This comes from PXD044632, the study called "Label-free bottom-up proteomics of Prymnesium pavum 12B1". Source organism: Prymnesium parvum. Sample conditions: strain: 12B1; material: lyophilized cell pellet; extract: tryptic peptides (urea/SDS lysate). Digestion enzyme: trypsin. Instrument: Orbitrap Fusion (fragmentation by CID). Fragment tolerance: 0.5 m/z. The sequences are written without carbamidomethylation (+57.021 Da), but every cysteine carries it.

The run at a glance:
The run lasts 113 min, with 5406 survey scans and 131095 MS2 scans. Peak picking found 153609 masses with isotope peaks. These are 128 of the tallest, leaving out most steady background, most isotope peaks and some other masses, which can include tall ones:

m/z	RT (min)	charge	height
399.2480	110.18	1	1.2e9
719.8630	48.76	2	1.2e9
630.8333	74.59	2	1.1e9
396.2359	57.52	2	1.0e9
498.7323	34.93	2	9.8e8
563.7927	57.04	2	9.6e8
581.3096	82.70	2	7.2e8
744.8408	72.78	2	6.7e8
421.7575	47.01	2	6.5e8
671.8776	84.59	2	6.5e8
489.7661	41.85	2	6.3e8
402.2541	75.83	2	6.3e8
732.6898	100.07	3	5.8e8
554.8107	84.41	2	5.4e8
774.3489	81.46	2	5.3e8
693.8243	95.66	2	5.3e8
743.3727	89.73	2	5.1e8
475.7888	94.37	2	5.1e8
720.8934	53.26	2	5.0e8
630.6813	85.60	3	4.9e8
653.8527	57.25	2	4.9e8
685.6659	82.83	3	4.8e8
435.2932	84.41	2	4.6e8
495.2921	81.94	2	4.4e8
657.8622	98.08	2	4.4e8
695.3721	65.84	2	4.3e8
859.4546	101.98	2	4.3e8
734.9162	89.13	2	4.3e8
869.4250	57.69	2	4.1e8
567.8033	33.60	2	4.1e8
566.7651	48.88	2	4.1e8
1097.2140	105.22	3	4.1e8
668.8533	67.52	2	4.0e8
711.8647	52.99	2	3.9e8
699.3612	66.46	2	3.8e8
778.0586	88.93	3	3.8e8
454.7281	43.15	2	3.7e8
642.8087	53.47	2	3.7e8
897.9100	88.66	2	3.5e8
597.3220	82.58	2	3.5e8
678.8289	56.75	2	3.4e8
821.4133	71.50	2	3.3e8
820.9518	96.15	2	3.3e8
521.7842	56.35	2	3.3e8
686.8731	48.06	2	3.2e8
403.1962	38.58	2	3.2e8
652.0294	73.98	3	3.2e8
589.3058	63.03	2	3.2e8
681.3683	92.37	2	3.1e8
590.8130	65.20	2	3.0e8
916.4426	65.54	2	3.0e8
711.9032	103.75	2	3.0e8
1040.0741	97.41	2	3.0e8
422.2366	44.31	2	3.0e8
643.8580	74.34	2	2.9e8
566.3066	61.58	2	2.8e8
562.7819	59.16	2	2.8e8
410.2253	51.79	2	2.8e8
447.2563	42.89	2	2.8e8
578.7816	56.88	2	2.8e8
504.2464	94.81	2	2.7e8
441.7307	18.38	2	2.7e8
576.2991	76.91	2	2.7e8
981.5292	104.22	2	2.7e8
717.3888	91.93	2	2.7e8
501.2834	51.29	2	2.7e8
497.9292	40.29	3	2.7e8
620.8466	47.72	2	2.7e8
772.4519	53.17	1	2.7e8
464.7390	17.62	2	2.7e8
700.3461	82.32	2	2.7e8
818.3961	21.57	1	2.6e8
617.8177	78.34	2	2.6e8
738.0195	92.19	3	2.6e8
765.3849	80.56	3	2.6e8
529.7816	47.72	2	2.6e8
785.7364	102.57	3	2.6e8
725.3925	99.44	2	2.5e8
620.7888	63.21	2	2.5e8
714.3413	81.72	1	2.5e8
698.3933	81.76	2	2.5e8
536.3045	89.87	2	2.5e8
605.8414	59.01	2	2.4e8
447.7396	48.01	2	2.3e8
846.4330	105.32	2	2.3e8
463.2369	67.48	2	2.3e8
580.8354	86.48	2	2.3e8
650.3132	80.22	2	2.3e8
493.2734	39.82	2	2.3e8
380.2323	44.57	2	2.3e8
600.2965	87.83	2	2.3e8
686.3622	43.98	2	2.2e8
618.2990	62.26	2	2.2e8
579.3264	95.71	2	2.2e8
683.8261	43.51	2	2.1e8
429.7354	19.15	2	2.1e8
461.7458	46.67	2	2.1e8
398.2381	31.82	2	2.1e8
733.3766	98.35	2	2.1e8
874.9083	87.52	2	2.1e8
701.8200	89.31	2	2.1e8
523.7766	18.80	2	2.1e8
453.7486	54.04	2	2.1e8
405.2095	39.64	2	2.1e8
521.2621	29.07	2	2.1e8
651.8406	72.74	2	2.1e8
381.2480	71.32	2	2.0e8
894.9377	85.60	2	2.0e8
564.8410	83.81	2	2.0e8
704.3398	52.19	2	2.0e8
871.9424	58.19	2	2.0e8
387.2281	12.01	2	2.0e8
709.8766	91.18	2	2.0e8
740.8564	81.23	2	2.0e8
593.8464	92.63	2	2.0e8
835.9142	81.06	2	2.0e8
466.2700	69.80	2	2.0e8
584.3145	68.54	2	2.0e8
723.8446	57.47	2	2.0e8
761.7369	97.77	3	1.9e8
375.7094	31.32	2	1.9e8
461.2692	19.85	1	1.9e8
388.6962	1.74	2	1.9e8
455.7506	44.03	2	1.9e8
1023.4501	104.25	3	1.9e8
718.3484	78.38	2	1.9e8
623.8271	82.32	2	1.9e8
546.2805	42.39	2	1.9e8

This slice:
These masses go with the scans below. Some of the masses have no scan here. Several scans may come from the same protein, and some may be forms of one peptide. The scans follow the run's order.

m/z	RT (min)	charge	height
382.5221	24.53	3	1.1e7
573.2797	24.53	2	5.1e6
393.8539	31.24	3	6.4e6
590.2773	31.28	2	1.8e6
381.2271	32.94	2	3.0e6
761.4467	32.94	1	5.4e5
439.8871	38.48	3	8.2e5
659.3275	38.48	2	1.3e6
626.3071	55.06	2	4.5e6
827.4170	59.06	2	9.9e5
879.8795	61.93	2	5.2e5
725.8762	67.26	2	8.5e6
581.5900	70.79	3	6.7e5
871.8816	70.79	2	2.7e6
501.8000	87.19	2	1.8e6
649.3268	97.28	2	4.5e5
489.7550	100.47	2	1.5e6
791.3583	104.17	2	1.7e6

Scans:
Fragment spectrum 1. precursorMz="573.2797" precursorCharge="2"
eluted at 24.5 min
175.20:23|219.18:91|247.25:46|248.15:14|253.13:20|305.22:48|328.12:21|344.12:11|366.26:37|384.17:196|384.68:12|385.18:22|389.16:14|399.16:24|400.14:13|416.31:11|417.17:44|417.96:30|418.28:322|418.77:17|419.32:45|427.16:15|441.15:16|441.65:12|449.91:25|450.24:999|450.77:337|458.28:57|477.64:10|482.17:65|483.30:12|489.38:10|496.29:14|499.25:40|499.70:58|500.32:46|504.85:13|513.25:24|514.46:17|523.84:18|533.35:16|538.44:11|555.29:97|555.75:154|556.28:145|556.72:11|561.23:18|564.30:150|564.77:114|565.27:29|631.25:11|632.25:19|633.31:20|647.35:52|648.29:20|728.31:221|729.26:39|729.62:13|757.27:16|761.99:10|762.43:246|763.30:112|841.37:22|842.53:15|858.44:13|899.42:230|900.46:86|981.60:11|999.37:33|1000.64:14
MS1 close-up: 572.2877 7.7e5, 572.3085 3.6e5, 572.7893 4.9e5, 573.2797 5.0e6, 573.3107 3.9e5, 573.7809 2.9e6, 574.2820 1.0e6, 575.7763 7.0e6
ID: FVHDNDLGTK - very strong
Source protein: F5/8 type C domain-containing protein (AB1Y20_019181, A0AB34JTA6)
Fragment ions: {"y3": 305.22, "y4": 418.28, "y6": 647.35, "y7": 762.43, "y8": 899.42, "y8++": 450.24, "b2": 247.25, "b3": 384.17, "b4": 499.25, "b6": 728.31, "b7": 841.37, "b9": 999.37, "b3-H2O": 366.26, "b4-NH3": 482.17, "a2": 219.18, "precursor-H2O++": 564.30, "b4-NH3 isotope": 483.30, "y6 isotope": 648.29, "b6 isotope": 729.26, "y7 isotope": 763.30, "b7 isotope": 842.53, "y8 isotope": 900.46}

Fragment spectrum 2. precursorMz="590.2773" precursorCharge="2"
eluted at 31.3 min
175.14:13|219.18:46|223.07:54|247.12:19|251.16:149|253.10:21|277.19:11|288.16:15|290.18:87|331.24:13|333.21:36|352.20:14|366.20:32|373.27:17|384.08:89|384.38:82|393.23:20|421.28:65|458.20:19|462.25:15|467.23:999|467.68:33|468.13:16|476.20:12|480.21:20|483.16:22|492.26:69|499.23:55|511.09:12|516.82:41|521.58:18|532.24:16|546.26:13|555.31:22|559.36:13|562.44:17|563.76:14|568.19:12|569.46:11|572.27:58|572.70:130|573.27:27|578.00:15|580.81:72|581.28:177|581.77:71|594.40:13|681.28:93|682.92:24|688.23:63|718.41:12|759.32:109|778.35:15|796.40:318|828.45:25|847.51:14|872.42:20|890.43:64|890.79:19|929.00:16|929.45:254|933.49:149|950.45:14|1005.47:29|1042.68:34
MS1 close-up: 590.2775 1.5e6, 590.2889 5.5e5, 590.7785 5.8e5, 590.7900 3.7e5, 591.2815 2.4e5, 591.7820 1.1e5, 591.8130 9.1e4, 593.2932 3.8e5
ID: FVHDSNFGTR - very strong
Source protein: F5/8 type C domain-containing protein (AB1Y20_019181, A0AB34JTA6)
Fragment ions: {"y3": 333.21, "y6": 681.28, "y7": 796.40, "y8": 933.49, "y8++": 467.23, "y9++": 516.82, "b3": 384.08, "b4": 499.23, "b9": 1005.47, "b3-H2O": 366.20, "a2": 219.18, "precursor-H2O++": 581.28}

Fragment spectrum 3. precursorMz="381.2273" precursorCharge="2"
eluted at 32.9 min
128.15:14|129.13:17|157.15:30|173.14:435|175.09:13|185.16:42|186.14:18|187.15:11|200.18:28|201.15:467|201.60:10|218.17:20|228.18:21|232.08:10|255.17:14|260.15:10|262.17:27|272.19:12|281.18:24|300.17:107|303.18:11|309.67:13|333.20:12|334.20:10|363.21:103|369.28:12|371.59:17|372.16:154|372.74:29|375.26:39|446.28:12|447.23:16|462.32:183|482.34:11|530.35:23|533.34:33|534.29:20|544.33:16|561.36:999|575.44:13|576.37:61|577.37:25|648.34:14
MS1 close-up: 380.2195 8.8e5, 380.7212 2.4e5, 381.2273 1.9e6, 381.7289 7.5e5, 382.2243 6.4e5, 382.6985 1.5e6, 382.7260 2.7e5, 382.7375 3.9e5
ID: TVVSLSR - very strong
Source protein: F5/8 type C domain-containing protein (AB1Y20_019181, A0AB34JTA6)
Fragment ions: {"y2": 262.17, "y3": 375.26, "y4": 462.32, "y5": 561.36, "y5++": 281.18, "b2": 201.15, "b3": 300.17, "y1-H2O": 157.15, "a2": 173.14, "precursor-H2O++": 372.16}

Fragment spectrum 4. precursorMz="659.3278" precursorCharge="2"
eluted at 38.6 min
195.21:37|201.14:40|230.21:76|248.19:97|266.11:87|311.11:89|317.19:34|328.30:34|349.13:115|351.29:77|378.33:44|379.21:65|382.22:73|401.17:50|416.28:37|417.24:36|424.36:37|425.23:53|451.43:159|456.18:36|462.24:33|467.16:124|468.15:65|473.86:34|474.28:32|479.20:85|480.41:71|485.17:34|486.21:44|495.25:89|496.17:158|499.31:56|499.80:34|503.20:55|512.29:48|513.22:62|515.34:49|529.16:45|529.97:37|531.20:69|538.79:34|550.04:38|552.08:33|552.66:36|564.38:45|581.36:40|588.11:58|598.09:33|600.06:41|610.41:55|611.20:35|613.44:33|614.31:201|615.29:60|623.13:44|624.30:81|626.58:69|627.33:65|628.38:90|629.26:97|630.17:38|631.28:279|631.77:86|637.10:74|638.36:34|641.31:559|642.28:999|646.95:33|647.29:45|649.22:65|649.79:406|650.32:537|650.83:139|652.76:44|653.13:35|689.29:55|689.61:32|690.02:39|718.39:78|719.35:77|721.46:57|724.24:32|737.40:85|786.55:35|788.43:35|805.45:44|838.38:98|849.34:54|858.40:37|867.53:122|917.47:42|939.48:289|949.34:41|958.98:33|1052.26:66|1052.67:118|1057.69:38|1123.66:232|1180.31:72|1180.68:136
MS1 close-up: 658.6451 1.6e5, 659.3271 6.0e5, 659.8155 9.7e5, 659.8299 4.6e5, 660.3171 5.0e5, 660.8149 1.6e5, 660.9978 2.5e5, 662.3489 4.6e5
ID: HGALTTGNDLYR - very strong
Source protein: Thioredoxin domain-containing protein (AB1Y20_008877, A0AB34IV45)
Fragment ions: {"y3": 451.43, "y6": 737.40, "y7": 838.38, "y8": 939.48, "y9": 1052.67, "y10": 1123.66, "y11": 1180.68, "b2": 195.21, "b3": 266.11, "b4": 379.21, "b6": 581.36, "b7": 638.36, "b9": 867.53, "b3-H2O": 248.19, "b5-H2O": 462.24, "a4": 351.29, "precursor-H2O++": 650.32}

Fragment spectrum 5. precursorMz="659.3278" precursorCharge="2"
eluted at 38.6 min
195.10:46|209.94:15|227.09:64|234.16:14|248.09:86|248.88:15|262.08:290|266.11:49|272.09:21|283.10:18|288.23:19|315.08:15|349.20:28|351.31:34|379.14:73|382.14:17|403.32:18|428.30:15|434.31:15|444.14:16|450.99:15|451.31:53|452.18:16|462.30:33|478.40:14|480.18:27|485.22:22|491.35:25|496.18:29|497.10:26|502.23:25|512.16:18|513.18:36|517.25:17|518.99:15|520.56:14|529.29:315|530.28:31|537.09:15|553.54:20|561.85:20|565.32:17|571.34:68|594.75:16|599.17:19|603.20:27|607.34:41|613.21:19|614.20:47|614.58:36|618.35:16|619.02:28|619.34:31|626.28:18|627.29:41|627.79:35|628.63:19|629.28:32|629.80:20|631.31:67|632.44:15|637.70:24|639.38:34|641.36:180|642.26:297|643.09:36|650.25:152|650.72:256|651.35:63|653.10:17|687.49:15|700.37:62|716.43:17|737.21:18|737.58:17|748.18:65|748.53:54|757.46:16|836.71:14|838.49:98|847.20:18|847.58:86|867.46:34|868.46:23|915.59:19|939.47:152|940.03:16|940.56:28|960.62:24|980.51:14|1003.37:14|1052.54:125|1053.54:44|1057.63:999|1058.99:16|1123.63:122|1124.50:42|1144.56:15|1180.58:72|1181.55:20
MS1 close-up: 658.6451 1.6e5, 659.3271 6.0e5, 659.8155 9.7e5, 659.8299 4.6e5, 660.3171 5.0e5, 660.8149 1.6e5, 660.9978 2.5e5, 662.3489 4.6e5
Same precursor as scan 4 and at about the same time. Shared peaks include scan 4's b4, b9, y3, y7, y8, y9, y10 and y11.
ID: HGALTTGNDLYR - very strong
Source protein: Thioredoxin domain-containing protein (AB1Y20_008877, A0AB34IV45)
Fragment ions: {"y3": 451.31, "y7": 838.49, "y8": 939.47, "y9": 1052.54, "y10": 1123.63, "y11": 1180.58, "b2": 195.10, "b3": 266.11, "b4": 379.14, "b5": 480.18, "b9": 867.46, "b3-H2O": 248.09, "b5-H2O": 462.30, "a4": 351.31, "precursor-H2O++": 650.25, "y3 isotope": 452.18, "b9 isotope": 868.46, "y9 isotope": 1053.54, "y10 isotope": 1124.50, "y11 isotope": 1181.55}

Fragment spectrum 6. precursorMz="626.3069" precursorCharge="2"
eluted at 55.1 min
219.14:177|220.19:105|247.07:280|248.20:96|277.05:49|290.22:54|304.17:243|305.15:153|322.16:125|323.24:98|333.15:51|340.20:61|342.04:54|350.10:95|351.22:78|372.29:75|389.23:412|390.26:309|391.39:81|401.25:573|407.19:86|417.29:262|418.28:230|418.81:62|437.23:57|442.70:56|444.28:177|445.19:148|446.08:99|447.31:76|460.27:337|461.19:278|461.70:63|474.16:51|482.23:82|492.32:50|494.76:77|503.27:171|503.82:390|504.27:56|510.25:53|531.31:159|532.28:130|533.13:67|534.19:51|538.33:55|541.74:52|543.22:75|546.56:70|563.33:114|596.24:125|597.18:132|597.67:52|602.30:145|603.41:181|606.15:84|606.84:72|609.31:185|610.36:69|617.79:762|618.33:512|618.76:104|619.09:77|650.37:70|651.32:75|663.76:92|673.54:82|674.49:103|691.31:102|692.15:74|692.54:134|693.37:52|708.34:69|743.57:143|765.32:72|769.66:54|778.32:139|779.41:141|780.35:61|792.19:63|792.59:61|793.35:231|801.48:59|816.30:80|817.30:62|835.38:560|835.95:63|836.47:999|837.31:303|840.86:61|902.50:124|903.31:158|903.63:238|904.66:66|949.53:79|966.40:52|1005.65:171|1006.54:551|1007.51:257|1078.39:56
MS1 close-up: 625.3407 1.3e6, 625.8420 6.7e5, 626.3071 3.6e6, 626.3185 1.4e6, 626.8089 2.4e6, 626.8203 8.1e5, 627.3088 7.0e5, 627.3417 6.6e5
ID: none found

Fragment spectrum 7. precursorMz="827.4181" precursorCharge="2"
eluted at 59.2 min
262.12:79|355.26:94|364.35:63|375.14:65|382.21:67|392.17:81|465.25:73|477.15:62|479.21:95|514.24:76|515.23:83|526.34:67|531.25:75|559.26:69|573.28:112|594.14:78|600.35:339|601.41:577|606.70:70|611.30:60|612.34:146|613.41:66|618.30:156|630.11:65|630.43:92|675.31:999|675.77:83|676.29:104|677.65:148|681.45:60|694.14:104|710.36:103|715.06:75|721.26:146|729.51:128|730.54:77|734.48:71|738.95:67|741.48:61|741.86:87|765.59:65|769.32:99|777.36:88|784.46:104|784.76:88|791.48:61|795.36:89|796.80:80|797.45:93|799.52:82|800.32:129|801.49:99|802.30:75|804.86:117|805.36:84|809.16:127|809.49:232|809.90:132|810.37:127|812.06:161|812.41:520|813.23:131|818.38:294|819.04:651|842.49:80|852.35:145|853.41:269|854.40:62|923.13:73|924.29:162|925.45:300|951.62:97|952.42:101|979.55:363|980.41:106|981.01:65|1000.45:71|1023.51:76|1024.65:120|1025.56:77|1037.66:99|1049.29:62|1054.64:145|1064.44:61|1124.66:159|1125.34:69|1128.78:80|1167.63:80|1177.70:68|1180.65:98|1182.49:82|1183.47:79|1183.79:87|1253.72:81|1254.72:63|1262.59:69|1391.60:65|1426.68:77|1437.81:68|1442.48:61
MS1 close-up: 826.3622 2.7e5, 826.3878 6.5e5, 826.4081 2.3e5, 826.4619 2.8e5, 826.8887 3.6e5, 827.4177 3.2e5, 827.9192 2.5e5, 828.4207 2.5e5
ID: VISTAGSLLHGPEGCR - very strong
Source protein: Thioredoxin domain-containing protein (AB1Y20_008877, A0AB34IV45)
Fragment ions: {"y3": 392.17, "y5": 618.30, "y6": 675.31, "y7": 812.41, "y8": 925.45, "y11": 1182.49, "y12": 1253.72, "b8": 729.51, "b9": 842.49, "b10": 979.55, "b13": 1262.59, "y3-NH3": 375.14, "y5-H2O": 600.35, "y7-NH3": 795.36, "a10": 951.62, "precursor-H2O++": 818.38, "b8 isotope": 730.54, "y7 isotope": 813.23, "b10 isotope": 980.41, "y12 isotope": 1254.72}

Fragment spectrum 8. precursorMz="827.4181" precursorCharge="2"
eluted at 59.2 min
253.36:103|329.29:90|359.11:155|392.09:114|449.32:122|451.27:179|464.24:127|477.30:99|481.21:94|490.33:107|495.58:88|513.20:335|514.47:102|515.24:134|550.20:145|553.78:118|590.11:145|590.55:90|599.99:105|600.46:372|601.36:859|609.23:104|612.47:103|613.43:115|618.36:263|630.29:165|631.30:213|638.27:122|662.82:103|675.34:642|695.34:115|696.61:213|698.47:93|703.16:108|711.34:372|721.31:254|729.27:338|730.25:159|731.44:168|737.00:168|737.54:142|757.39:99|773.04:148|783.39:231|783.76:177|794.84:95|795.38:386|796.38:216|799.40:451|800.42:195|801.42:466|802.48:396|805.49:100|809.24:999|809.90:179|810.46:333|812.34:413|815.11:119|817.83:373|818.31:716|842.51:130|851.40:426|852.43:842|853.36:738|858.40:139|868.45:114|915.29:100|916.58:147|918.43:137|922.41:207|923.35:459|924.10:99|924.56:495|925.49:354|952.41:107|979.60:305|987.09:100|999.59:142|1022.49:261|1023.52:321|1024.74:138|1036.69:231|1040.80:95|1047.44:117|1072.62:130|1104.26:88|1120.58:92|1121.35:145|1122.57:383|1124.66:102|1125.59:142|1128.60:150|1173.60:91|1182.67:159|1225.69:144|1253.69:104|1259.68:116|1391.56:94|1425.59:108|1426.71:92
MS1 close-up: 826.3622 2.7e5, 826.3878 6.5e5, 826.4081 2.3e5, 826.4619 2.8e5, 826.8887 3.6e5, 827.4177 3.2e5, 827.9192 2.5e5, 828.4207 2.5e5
Same precursor as scan 7 and at about the same time. The peaks in common include that scan's b10, y3, y5, y6, y7, y8, y11 and y12.
ID: VISTAGSLLHGPEGCR - very strong
Source protein: Thioredoxin domain-containing protein (AB1Y20_008877, A0AB34IV45)
Fragment ions: {"y3": 392.09, "y5": 618.36, "y6": 675.34, "y7": 812.34, "y8": 925.49, "y10": 1125.59, "y11": 1182.67, "y12": 1253.69, "b9": 842.51, "b10": 979.60, "b11": 1036.69, "y7-NH3": 795.38, "precursor-H2O++": 818.31, "y7-NH3 isotope": 796.38}

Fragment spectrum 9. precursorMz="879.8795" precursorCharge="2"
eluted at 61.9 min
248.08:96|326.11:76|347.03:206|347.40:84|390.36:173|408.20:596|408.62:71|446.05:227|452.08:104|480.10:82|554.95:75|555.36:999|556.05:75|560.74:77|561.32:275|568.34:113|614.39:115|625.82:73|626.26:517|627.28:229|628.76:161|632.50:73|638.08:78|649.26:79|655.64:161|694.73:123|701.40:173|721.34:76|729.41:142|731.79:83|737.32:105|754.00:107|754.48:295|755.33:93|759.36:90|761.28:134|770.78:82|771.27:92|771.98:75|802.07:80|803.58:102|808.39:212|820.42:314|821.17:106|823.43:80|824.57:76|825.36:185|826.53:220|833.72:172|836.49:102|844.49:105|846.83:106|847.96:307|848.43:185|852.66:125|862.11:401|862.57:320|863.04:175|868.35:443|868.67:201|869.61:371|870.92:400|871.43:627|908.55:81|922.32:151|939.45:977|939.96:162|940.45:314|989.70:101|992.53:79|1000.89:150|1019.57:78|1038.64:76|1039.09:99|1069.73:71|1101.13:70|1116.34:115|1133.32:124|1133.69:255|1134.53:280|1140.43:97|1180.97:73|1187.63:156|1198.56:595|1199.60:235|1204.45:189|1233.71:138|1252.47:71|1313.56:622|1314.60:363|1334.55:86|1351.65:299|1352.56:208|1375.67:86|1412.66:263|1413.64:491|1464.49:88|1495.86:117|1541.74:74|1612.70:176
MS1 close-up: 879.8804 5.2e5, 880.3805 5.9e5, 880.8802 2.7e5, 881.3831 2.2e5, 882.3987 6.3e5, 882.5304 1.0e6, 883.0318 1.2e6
ID: M[+15.9949]AQVDCVANQAFCTK - very strong
Source protein: Thioredoxin domain-containing protein (AB1Y20_008877, A0AB34IV45)
Fragment ions: {"y2": 248.08, "y3": 408.20, "y4": 555.36, "y5": 626.26, "y6": 754.48, "y7": 868.35, "y8": 939.45, "y9": 1038.64, "y10": 1198.56, "y11": 1313.56, "y12": 1412.66, "y13++": 770.78, "b3": 347.03, "b4": 446.05, "b5": 561.32, "b6": 721.34, "b7": 820.42, "b10": 1133.69, "b11": 1204.45, "b12": 1351.65, "b14": 1612.70, "y6-NH3": 737.32, "b11-NH3": 1187.63, "b12-NH3": 1334.55, "precursor-H2O++": 870.92, "y5 isotope": 627.28, "y6 isotope": 755.33, "y10 isotope": 1199.60, "y11 isotope": 1314.60, "b12 isotope": 1352.56}

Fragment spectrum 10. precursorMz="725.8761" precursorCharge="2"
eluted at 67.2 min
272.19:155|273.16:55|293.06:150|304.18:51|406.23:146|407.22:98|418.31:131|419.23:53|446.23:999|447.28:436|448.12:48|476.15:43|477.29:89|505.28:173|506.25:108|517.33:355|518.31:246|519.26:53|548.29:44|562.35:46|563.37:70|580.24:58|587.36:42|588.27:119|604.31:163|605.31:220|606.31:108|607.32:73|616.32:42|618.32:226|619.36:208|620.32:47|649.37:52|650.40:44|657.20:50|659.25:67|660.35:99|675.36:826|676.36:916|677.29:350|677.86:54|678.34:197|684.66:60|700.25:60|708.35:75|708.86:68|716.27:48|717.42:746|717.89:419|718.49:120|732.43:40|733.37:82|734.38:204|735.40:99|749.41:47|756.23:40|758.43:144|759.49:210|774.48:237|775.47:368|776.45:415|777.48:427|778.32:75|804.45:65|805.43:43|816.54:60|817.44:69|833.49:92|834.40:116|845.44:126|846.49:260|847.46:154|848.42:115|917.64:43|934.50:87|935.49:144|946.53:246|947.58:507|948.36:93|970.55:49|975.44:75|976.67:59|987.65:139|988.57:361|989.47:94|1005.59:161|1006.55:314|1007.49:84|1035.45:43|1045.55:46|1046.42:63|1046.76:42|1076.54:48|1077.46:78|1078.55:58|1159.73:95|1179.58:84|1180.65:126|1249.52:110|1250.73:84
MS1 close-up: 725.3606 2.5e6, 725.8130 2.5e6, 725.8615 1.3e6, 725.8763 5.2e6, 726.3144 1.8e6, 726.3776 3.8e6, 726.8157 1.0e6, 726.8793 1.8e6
ID: YELVTAVGTAPSSR - very strong
Source protein: F5/8 type C domain-containing protein (AB1Y20_019181, A0AB34JTA6)
Fragment ions: {"y4": 446.23, "y5": 517.33, "y6": 618.32, "y7": 675.36, "y8": 774.48, "y9": 845.44, "y10": 946.53, "y11": 1045.55, "b2": 293.06, "b3": 406.23, "b4": 505.28, "b5": 606.31, "b7": 776.45, "b8": 833.49, "b9": 934.50, "b10": 1005.59, "b5-H2O": 588.27, "b7-H2O": 758.43, "a4": 477.29, "a6": 649.37}

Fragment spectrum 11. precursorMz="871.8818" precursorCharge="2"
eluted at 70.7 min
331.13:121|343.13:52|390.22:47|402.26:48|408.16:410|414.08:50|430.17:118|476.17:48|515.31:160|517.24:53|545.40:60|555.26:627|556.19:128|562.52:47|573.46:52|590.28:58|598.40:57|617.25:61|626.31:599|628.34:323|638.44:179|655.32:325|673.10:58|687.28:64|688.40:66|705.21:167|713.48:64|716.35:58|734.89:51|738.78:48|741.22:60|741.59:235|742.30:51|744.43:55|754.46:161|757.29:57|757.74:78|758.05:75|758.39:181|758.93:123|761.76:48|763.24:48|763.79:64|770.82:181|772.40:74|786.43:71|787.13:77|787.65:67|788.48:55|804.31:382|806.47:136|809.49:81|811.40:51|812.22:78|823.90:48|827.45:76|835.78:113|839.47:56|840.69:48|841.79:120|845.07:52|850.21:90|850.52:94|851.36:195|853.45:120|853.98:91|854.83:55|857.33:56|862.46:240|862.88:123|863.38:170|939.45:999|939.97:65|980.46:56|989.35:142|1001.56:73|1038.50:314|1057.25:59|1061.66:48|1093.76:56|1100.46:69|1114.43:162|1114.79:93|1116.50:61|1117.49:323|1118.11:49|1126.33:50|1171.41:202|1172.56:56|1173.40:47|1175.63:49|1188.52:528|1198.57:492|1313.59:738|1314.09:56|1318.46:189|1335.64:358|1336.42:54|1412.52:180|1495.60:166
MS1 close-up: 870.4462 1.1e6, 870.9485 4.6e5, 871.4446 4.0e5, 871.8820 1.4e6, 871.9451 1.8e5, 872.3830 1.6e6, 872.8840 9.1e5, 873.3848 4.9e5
Against scan 9, the neutral mass is about 16.00 Da lighter. Recurring here: that scan's y5, y6, y8, y9, y10, y11, y12 and y13++. Moved by the same mass: that scan's b3 to 331.13, b4 to 430.17, b6 to 705.21, b7 to 804.31, b10 to 1117.49.
ID: MAQVDCVANQAFCTK - very strong
Source protein: Thioredoxin domain-containing protein (AB1Y20_008877, A0AB34IV45)
Fragment ions: {"y3": 408.16, "y4": 555.26, "y5": 626.31, "y6": 754.46, "y8": 939.45, "y9": 1038.50, "y10": 1198.57, "y11": 1313.59, "y12": 1412.52, "y13++": 770.82, "y14++": 806.47, "b3": 331.13, "b4": 430.17, "b6": 705.21, "b7": 804.31, "b9": 989.35, "b10": 1117.49, "b11": 1188.52, "b12": 1335.64, "b13": 1495.60, "y3-H2O": 390.22, "y7-NH3": 851.36, "b6-H2O": 687.28, "b7-H2O": 786.43, "b8-H2O": 857.33, "b10-NH3": 1100.46, "b11-NH3": 1171.41, "b12-NH3": 1318.46, "a4": 402.26, "a5": 517.24, "precursor-H2O++": 862.88, "y4 isotope": 556.19, "b11-NH3 isotope": 1172.56}

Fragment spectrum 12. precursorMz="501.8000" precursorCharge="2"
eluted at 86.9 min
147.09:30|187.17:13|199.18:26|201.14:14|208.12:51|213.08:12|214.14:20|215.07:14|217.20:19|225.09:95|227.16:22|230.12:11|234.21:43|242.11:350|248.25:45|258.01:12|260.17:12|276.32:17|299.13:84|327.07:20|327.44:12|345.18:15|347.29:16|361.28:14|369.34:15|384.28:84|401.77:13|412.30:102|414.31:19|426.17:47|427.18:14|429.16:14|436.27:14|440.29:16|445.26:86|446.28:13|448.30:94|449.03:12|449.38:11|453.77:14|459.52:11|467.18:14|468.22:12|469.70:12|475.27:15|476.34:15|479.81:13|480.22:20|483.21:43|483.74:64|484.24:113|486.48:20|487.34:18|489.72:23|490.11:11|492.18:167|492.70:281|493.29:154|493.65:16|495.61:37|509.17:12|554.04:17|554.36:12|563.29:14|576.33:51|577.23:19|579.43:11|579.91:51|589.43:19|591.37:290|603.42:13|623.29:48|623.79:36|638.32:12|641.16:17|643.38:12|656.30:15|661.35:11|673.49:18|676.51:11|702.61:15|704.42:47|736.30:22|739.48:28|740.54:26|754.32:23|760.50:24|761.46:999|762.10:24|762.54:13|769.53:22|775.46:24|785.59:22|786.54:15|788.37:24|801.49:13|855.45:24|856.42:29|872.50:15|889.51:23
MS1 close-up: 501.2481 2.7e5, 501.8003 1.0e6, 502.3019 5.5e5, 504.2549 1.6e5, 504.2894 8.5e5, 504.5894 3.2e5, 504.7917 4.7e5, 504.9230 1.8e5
ID: LQGLPFISK - very strong
Source protein: Thioredoxin domain-containing protein (AB1Y20_008877, A0AB34IV45)
Fragment ions: {"y1": 147.09, "y2": 234.21, "y5": 591.37, "y6": 704.42, "y7": 761.46, "y8": 889.51, "y8++": 445.26, "b2": 242.11, "b3": 299.13, "b4": 412.30, "b7": 769.53, "b8": 856.42, "b2-NH3": 225.09, "a4": 384.28, "precursor-H2O++": 492.70}

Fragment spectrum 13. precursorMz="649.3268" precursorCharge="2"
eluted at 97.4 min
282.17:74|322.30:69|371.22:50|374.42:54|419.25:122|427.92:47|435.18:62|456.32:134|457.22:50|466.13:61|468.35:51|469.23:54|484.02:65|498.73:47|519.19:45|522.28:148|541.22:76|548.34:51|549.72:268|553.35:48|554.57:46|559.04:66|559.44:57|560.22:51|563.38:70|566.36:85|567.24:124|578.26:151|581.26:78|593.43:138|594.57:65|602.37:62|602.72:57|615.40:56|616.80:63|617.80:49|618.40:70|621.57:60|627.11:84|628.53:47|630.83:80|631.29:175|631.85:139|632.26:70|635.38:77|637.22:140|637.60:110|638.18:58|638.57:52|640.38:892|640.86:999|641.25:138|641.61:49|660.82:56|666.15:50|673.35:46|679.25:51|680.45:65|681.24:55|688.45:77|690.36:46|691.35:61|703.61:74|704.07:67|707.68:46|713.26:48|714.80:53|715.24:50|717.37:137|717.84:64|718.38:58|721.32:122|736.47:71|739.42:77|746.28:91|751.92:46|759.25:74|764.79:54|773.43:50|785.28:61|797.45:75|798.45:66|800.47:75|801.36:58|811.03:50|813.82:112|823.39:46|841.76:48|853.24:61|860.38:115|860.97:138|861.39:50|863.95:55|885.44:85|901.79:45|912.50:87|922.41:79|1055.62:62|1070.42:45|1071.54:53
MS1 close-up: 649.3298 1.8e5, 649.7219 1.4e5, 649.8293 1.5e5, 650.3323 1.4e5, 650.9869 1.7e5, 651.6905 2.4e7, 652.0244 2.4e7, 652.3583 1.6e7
ID: QVASDGFASLFR - very strong
Source protein: ADP,ATP carrier protein (AB1Y20_010331, A0AB34K4I5)
Fragment ions: {"y2": 322.30, "y3": 435.18, "y4": 522.28, "y5": 593.43, "y7": 797.45, "y8": 912.50, "b3-NH3": 282.17, "b6-NH3": 541.22, "precursor-H2O++": 640.38, "y5 isotope": 594.57}

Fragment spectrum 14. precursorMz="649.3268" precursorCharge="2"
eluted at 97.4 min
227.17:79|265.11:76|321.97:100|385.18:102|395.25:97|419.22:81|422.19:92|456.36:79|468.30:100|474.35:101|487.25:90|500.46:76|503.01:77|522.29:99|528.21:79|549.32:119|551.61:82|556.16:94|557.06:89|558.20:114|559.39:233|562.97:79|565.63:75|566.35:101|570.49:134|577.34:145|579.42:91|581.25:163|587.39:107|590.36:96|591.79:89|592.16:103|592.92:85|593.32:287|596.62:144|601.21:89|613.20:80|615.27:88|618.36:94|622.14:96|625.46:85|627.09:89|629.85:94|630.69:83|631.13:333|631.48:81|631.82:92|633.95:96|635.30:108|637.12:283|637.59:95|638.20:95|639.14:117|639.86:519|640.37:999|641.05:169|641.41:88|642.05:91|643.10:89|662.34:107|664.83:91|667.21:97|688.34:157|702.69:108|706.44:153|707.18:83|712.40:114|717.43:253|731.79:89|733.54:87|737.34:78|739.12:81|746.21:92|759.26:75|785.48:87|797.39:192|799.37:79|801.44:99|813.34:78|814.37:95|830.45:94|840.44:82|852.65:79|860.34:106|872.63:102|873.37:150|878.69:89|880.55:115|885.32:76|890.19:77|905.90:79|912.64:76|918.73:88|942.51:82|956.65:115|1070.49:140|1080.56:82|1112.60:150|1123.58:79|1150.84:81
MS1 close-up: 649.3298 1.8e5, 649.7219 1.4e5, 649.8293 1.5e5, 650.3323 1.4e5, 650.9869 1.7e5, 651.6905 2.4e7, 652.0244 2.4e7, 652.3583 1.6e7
Same precursor as scan 13 and at about the same time. The peaks in common include that scan's y2, y4, y5, y7 and y8.
ID: QVASDGFASLFR - very strong
Source protein: ADP,ATP carrier protein (AB1Y20_010331, A0AB34K4I5)
Fragment ions: {"y2": 321.97, "y4": 522.29, "y5": 593.32, "y7": 797.39, "y8": 912.64, "y9++": 500.46, "y10": 1070.49, "b6": 558.20, "b11": 1123.58, "b7-NH3": 688.34, "b8-NH3": 759.26, "precursor-H2O++": 640.37}

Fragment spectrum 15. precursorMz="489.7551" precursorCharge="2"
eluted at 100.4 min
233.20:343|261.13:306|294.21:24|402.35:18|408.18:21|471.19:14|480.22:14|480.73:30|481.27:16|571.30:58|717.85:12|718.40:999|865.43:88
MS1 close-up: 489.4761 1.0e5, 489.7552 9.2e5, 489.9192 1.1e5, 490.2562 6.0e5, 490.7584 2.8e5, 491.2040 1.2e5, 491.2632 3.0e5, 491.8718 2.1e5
ID: LFFNYFK - very strong
Source protein: Thioredoxin domain-containing protein (AB1Y20_008877, A0AB34IV45)
Fragment ions: {"y2": 294.21, "y4": 571.30, "y5": 718.40, "y6": 865.43, "b2": 261.13, "b3": 408.18, "a2": 233.20, "precursor-H2O++": 480.73}

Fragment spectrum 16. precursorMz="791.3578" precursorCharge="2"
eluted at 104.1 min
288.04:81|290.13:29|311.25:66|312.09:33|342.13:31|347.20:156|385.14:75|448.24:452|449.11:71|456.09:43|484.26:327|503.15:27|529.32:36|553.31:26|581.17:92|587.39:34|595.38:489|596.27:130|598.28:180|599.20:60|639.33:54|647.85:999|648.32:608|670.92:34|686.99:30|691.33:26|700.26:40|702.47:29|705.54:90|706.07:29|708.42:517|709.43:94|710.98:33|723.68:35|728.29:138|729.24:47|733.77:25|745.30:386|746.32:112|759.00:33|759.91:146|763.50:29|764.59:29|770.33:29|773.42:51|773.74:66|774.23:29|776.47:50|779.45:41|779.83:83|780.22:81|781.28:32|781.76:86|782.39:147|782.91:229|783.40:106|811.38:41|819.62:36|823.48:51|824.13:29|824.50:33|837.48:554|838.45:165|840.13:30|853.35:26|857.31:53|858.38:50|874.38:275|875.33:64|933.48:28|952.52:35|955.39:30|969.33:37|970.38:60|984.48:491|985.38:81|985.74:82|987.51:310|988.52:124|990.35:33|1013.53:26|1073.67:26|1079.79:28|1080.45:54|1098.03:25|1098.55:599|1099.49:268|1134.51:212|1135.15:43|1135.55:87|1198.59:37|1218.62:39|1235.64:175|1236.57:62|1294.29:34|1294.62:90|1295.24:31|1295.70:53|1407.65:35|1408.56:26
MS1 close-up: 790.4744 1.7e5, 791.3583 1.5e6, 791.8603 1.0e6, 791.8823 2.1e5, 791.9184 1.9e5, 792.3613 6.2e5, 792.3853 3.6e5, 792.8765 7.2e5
ID: DGDPVNFELFTGDR - very strong
Source protein: Thioredoxin domain-containing protein (AB1Y20_008877, A0AB34IV45)
Fragment ions: {"y2": 290.13, "y3": 347.20, "y4": 448.24, "y5": 595.38, "y6": 708.42, "y7": 837.48, "y8": 984.48, "y9": 1098.55, "y11": 1294.62, "y11++": 647.85, "y12++": 705.54, "b3": 288.04, "b4": 385.14, "b5": 484.26, "b6": 598.28, "b7": 745.30, "b8": 874.38, "b9": 987.51, "b10": 1134.51, "b11": 1235.64, "b13": 1407.65, "y6-NH3": 691.33, "y9-H2O": 1080.45, "b6-NH3": 581.17, "b7-NH3": 728.29, "b8-NH3": 857.31, "b9-NH3": 970.38, "b11-NH3": 1218.62, "precursor-H2O++": 782.39, "y4 isotope": 449.11, "y5 isotope": 596.27, "b6 isotope": 599.20, "y6 isotope": 709.43, "b7-NH3 isotope": 729.24, "b7 isotope": 746.32, "y7 isotope": 838.45, "b8 isotope": 875.33, "y8 isotope": 985.38, "b9 isotope": 988.52, "y9 isotope": 1099.49, "b11 isotope": 1236.57, "b13 isotope": 1408.56}

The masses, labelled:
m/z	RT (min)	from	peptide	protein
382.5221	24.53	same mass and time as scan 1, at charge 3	FVHDNDLGTK	F5/8 type C domain-containing protein (A0AB34JTA6)
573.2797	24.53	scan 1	FVHDNDLGTK	F5/8 type C domain-containing protein (A0AB34JTA6)
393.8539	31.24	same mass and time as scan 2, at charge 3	FVHDSNFGTR	F5/8 type C domain-containing protein (A0AB34JTA6)
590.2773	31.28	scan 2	FVHDSNFGTR	F5/8 type C domain-containing protein (A0AB34JTA6)
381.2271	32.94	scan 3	TVVSLSR	F5/8 type C domain-containing protein (A0AB34JTA6)
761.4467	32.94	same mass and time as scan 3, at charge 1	TVVSLSR	F5/8 type C domain-containing protein (A0AB34JTA6)
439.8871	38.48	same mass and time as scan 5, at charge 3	HGALTTGNDLYR	Thioredoxin domain-containing protein (A0AB34IV45)
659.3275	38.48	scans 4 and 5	HGALTTGNDLYR	Thioredoxin domain-containing protein (A0AB34IV45)
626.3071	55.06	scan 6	unknown	-
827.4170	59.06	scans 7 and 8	VISTAGSLLHGPEGCR	Thioredoxin domain-containing protein (A0AB34IV45)
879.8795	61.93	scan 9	M[+15.9949]AQVDCVANQAFCTK	Thioredoxin domain-containing protein (A0AB34IV45)
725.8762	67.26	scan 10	YELVTAVGTAPSSR	F5/8 type C domain-containing protein (A0AB34JTA6)
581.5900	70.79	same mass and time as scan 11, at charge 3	MAQVDCVANQAFCTK	Thioredoxin domain-containing protein (A0AB34IV45)
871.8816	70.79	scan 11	MAQVDCVANQAFCTK	Thioredoxin domain-containing protein (A0AB34IV45)
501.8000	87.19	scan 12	LQGLPFISK	Thioredoxin domain-containing protein (A0AB34IV45)
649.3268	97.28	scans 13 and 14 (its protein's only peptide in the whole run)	QVASDGFASLFR	ADP,ATP carrier protein (A0AB34K4I5) (rests on one peptide)
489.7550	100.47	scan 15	LFFNYFK	Thioredoxin domain-containing protein (A0AB34IV45)
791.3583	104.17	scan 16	DGDPVNFELFTGDR	Thioredoxin domain-containing protein (A0AB34IV45)

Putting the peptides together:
- Scans 1, 2, 3 and 10: 4 peptides of F5/8 type C domain-containing protein (AB1Y20_019181, A0AB34JTA6). These scans cover residues 374-380, 1183-1192, 1555-1564 and 2495-2508 of its 3481 residues.
- Scans 4, 5, 7, 8, 9, 11, 12, 15 and 16: 6 peptides of Thioredoxin domain-containing protein (AB1Y20_008877, A0AB34IV45). These scans cover residues 6-12, 213-227, 241-254, 289-300, 383-398 and 467-475 of its 580 residues.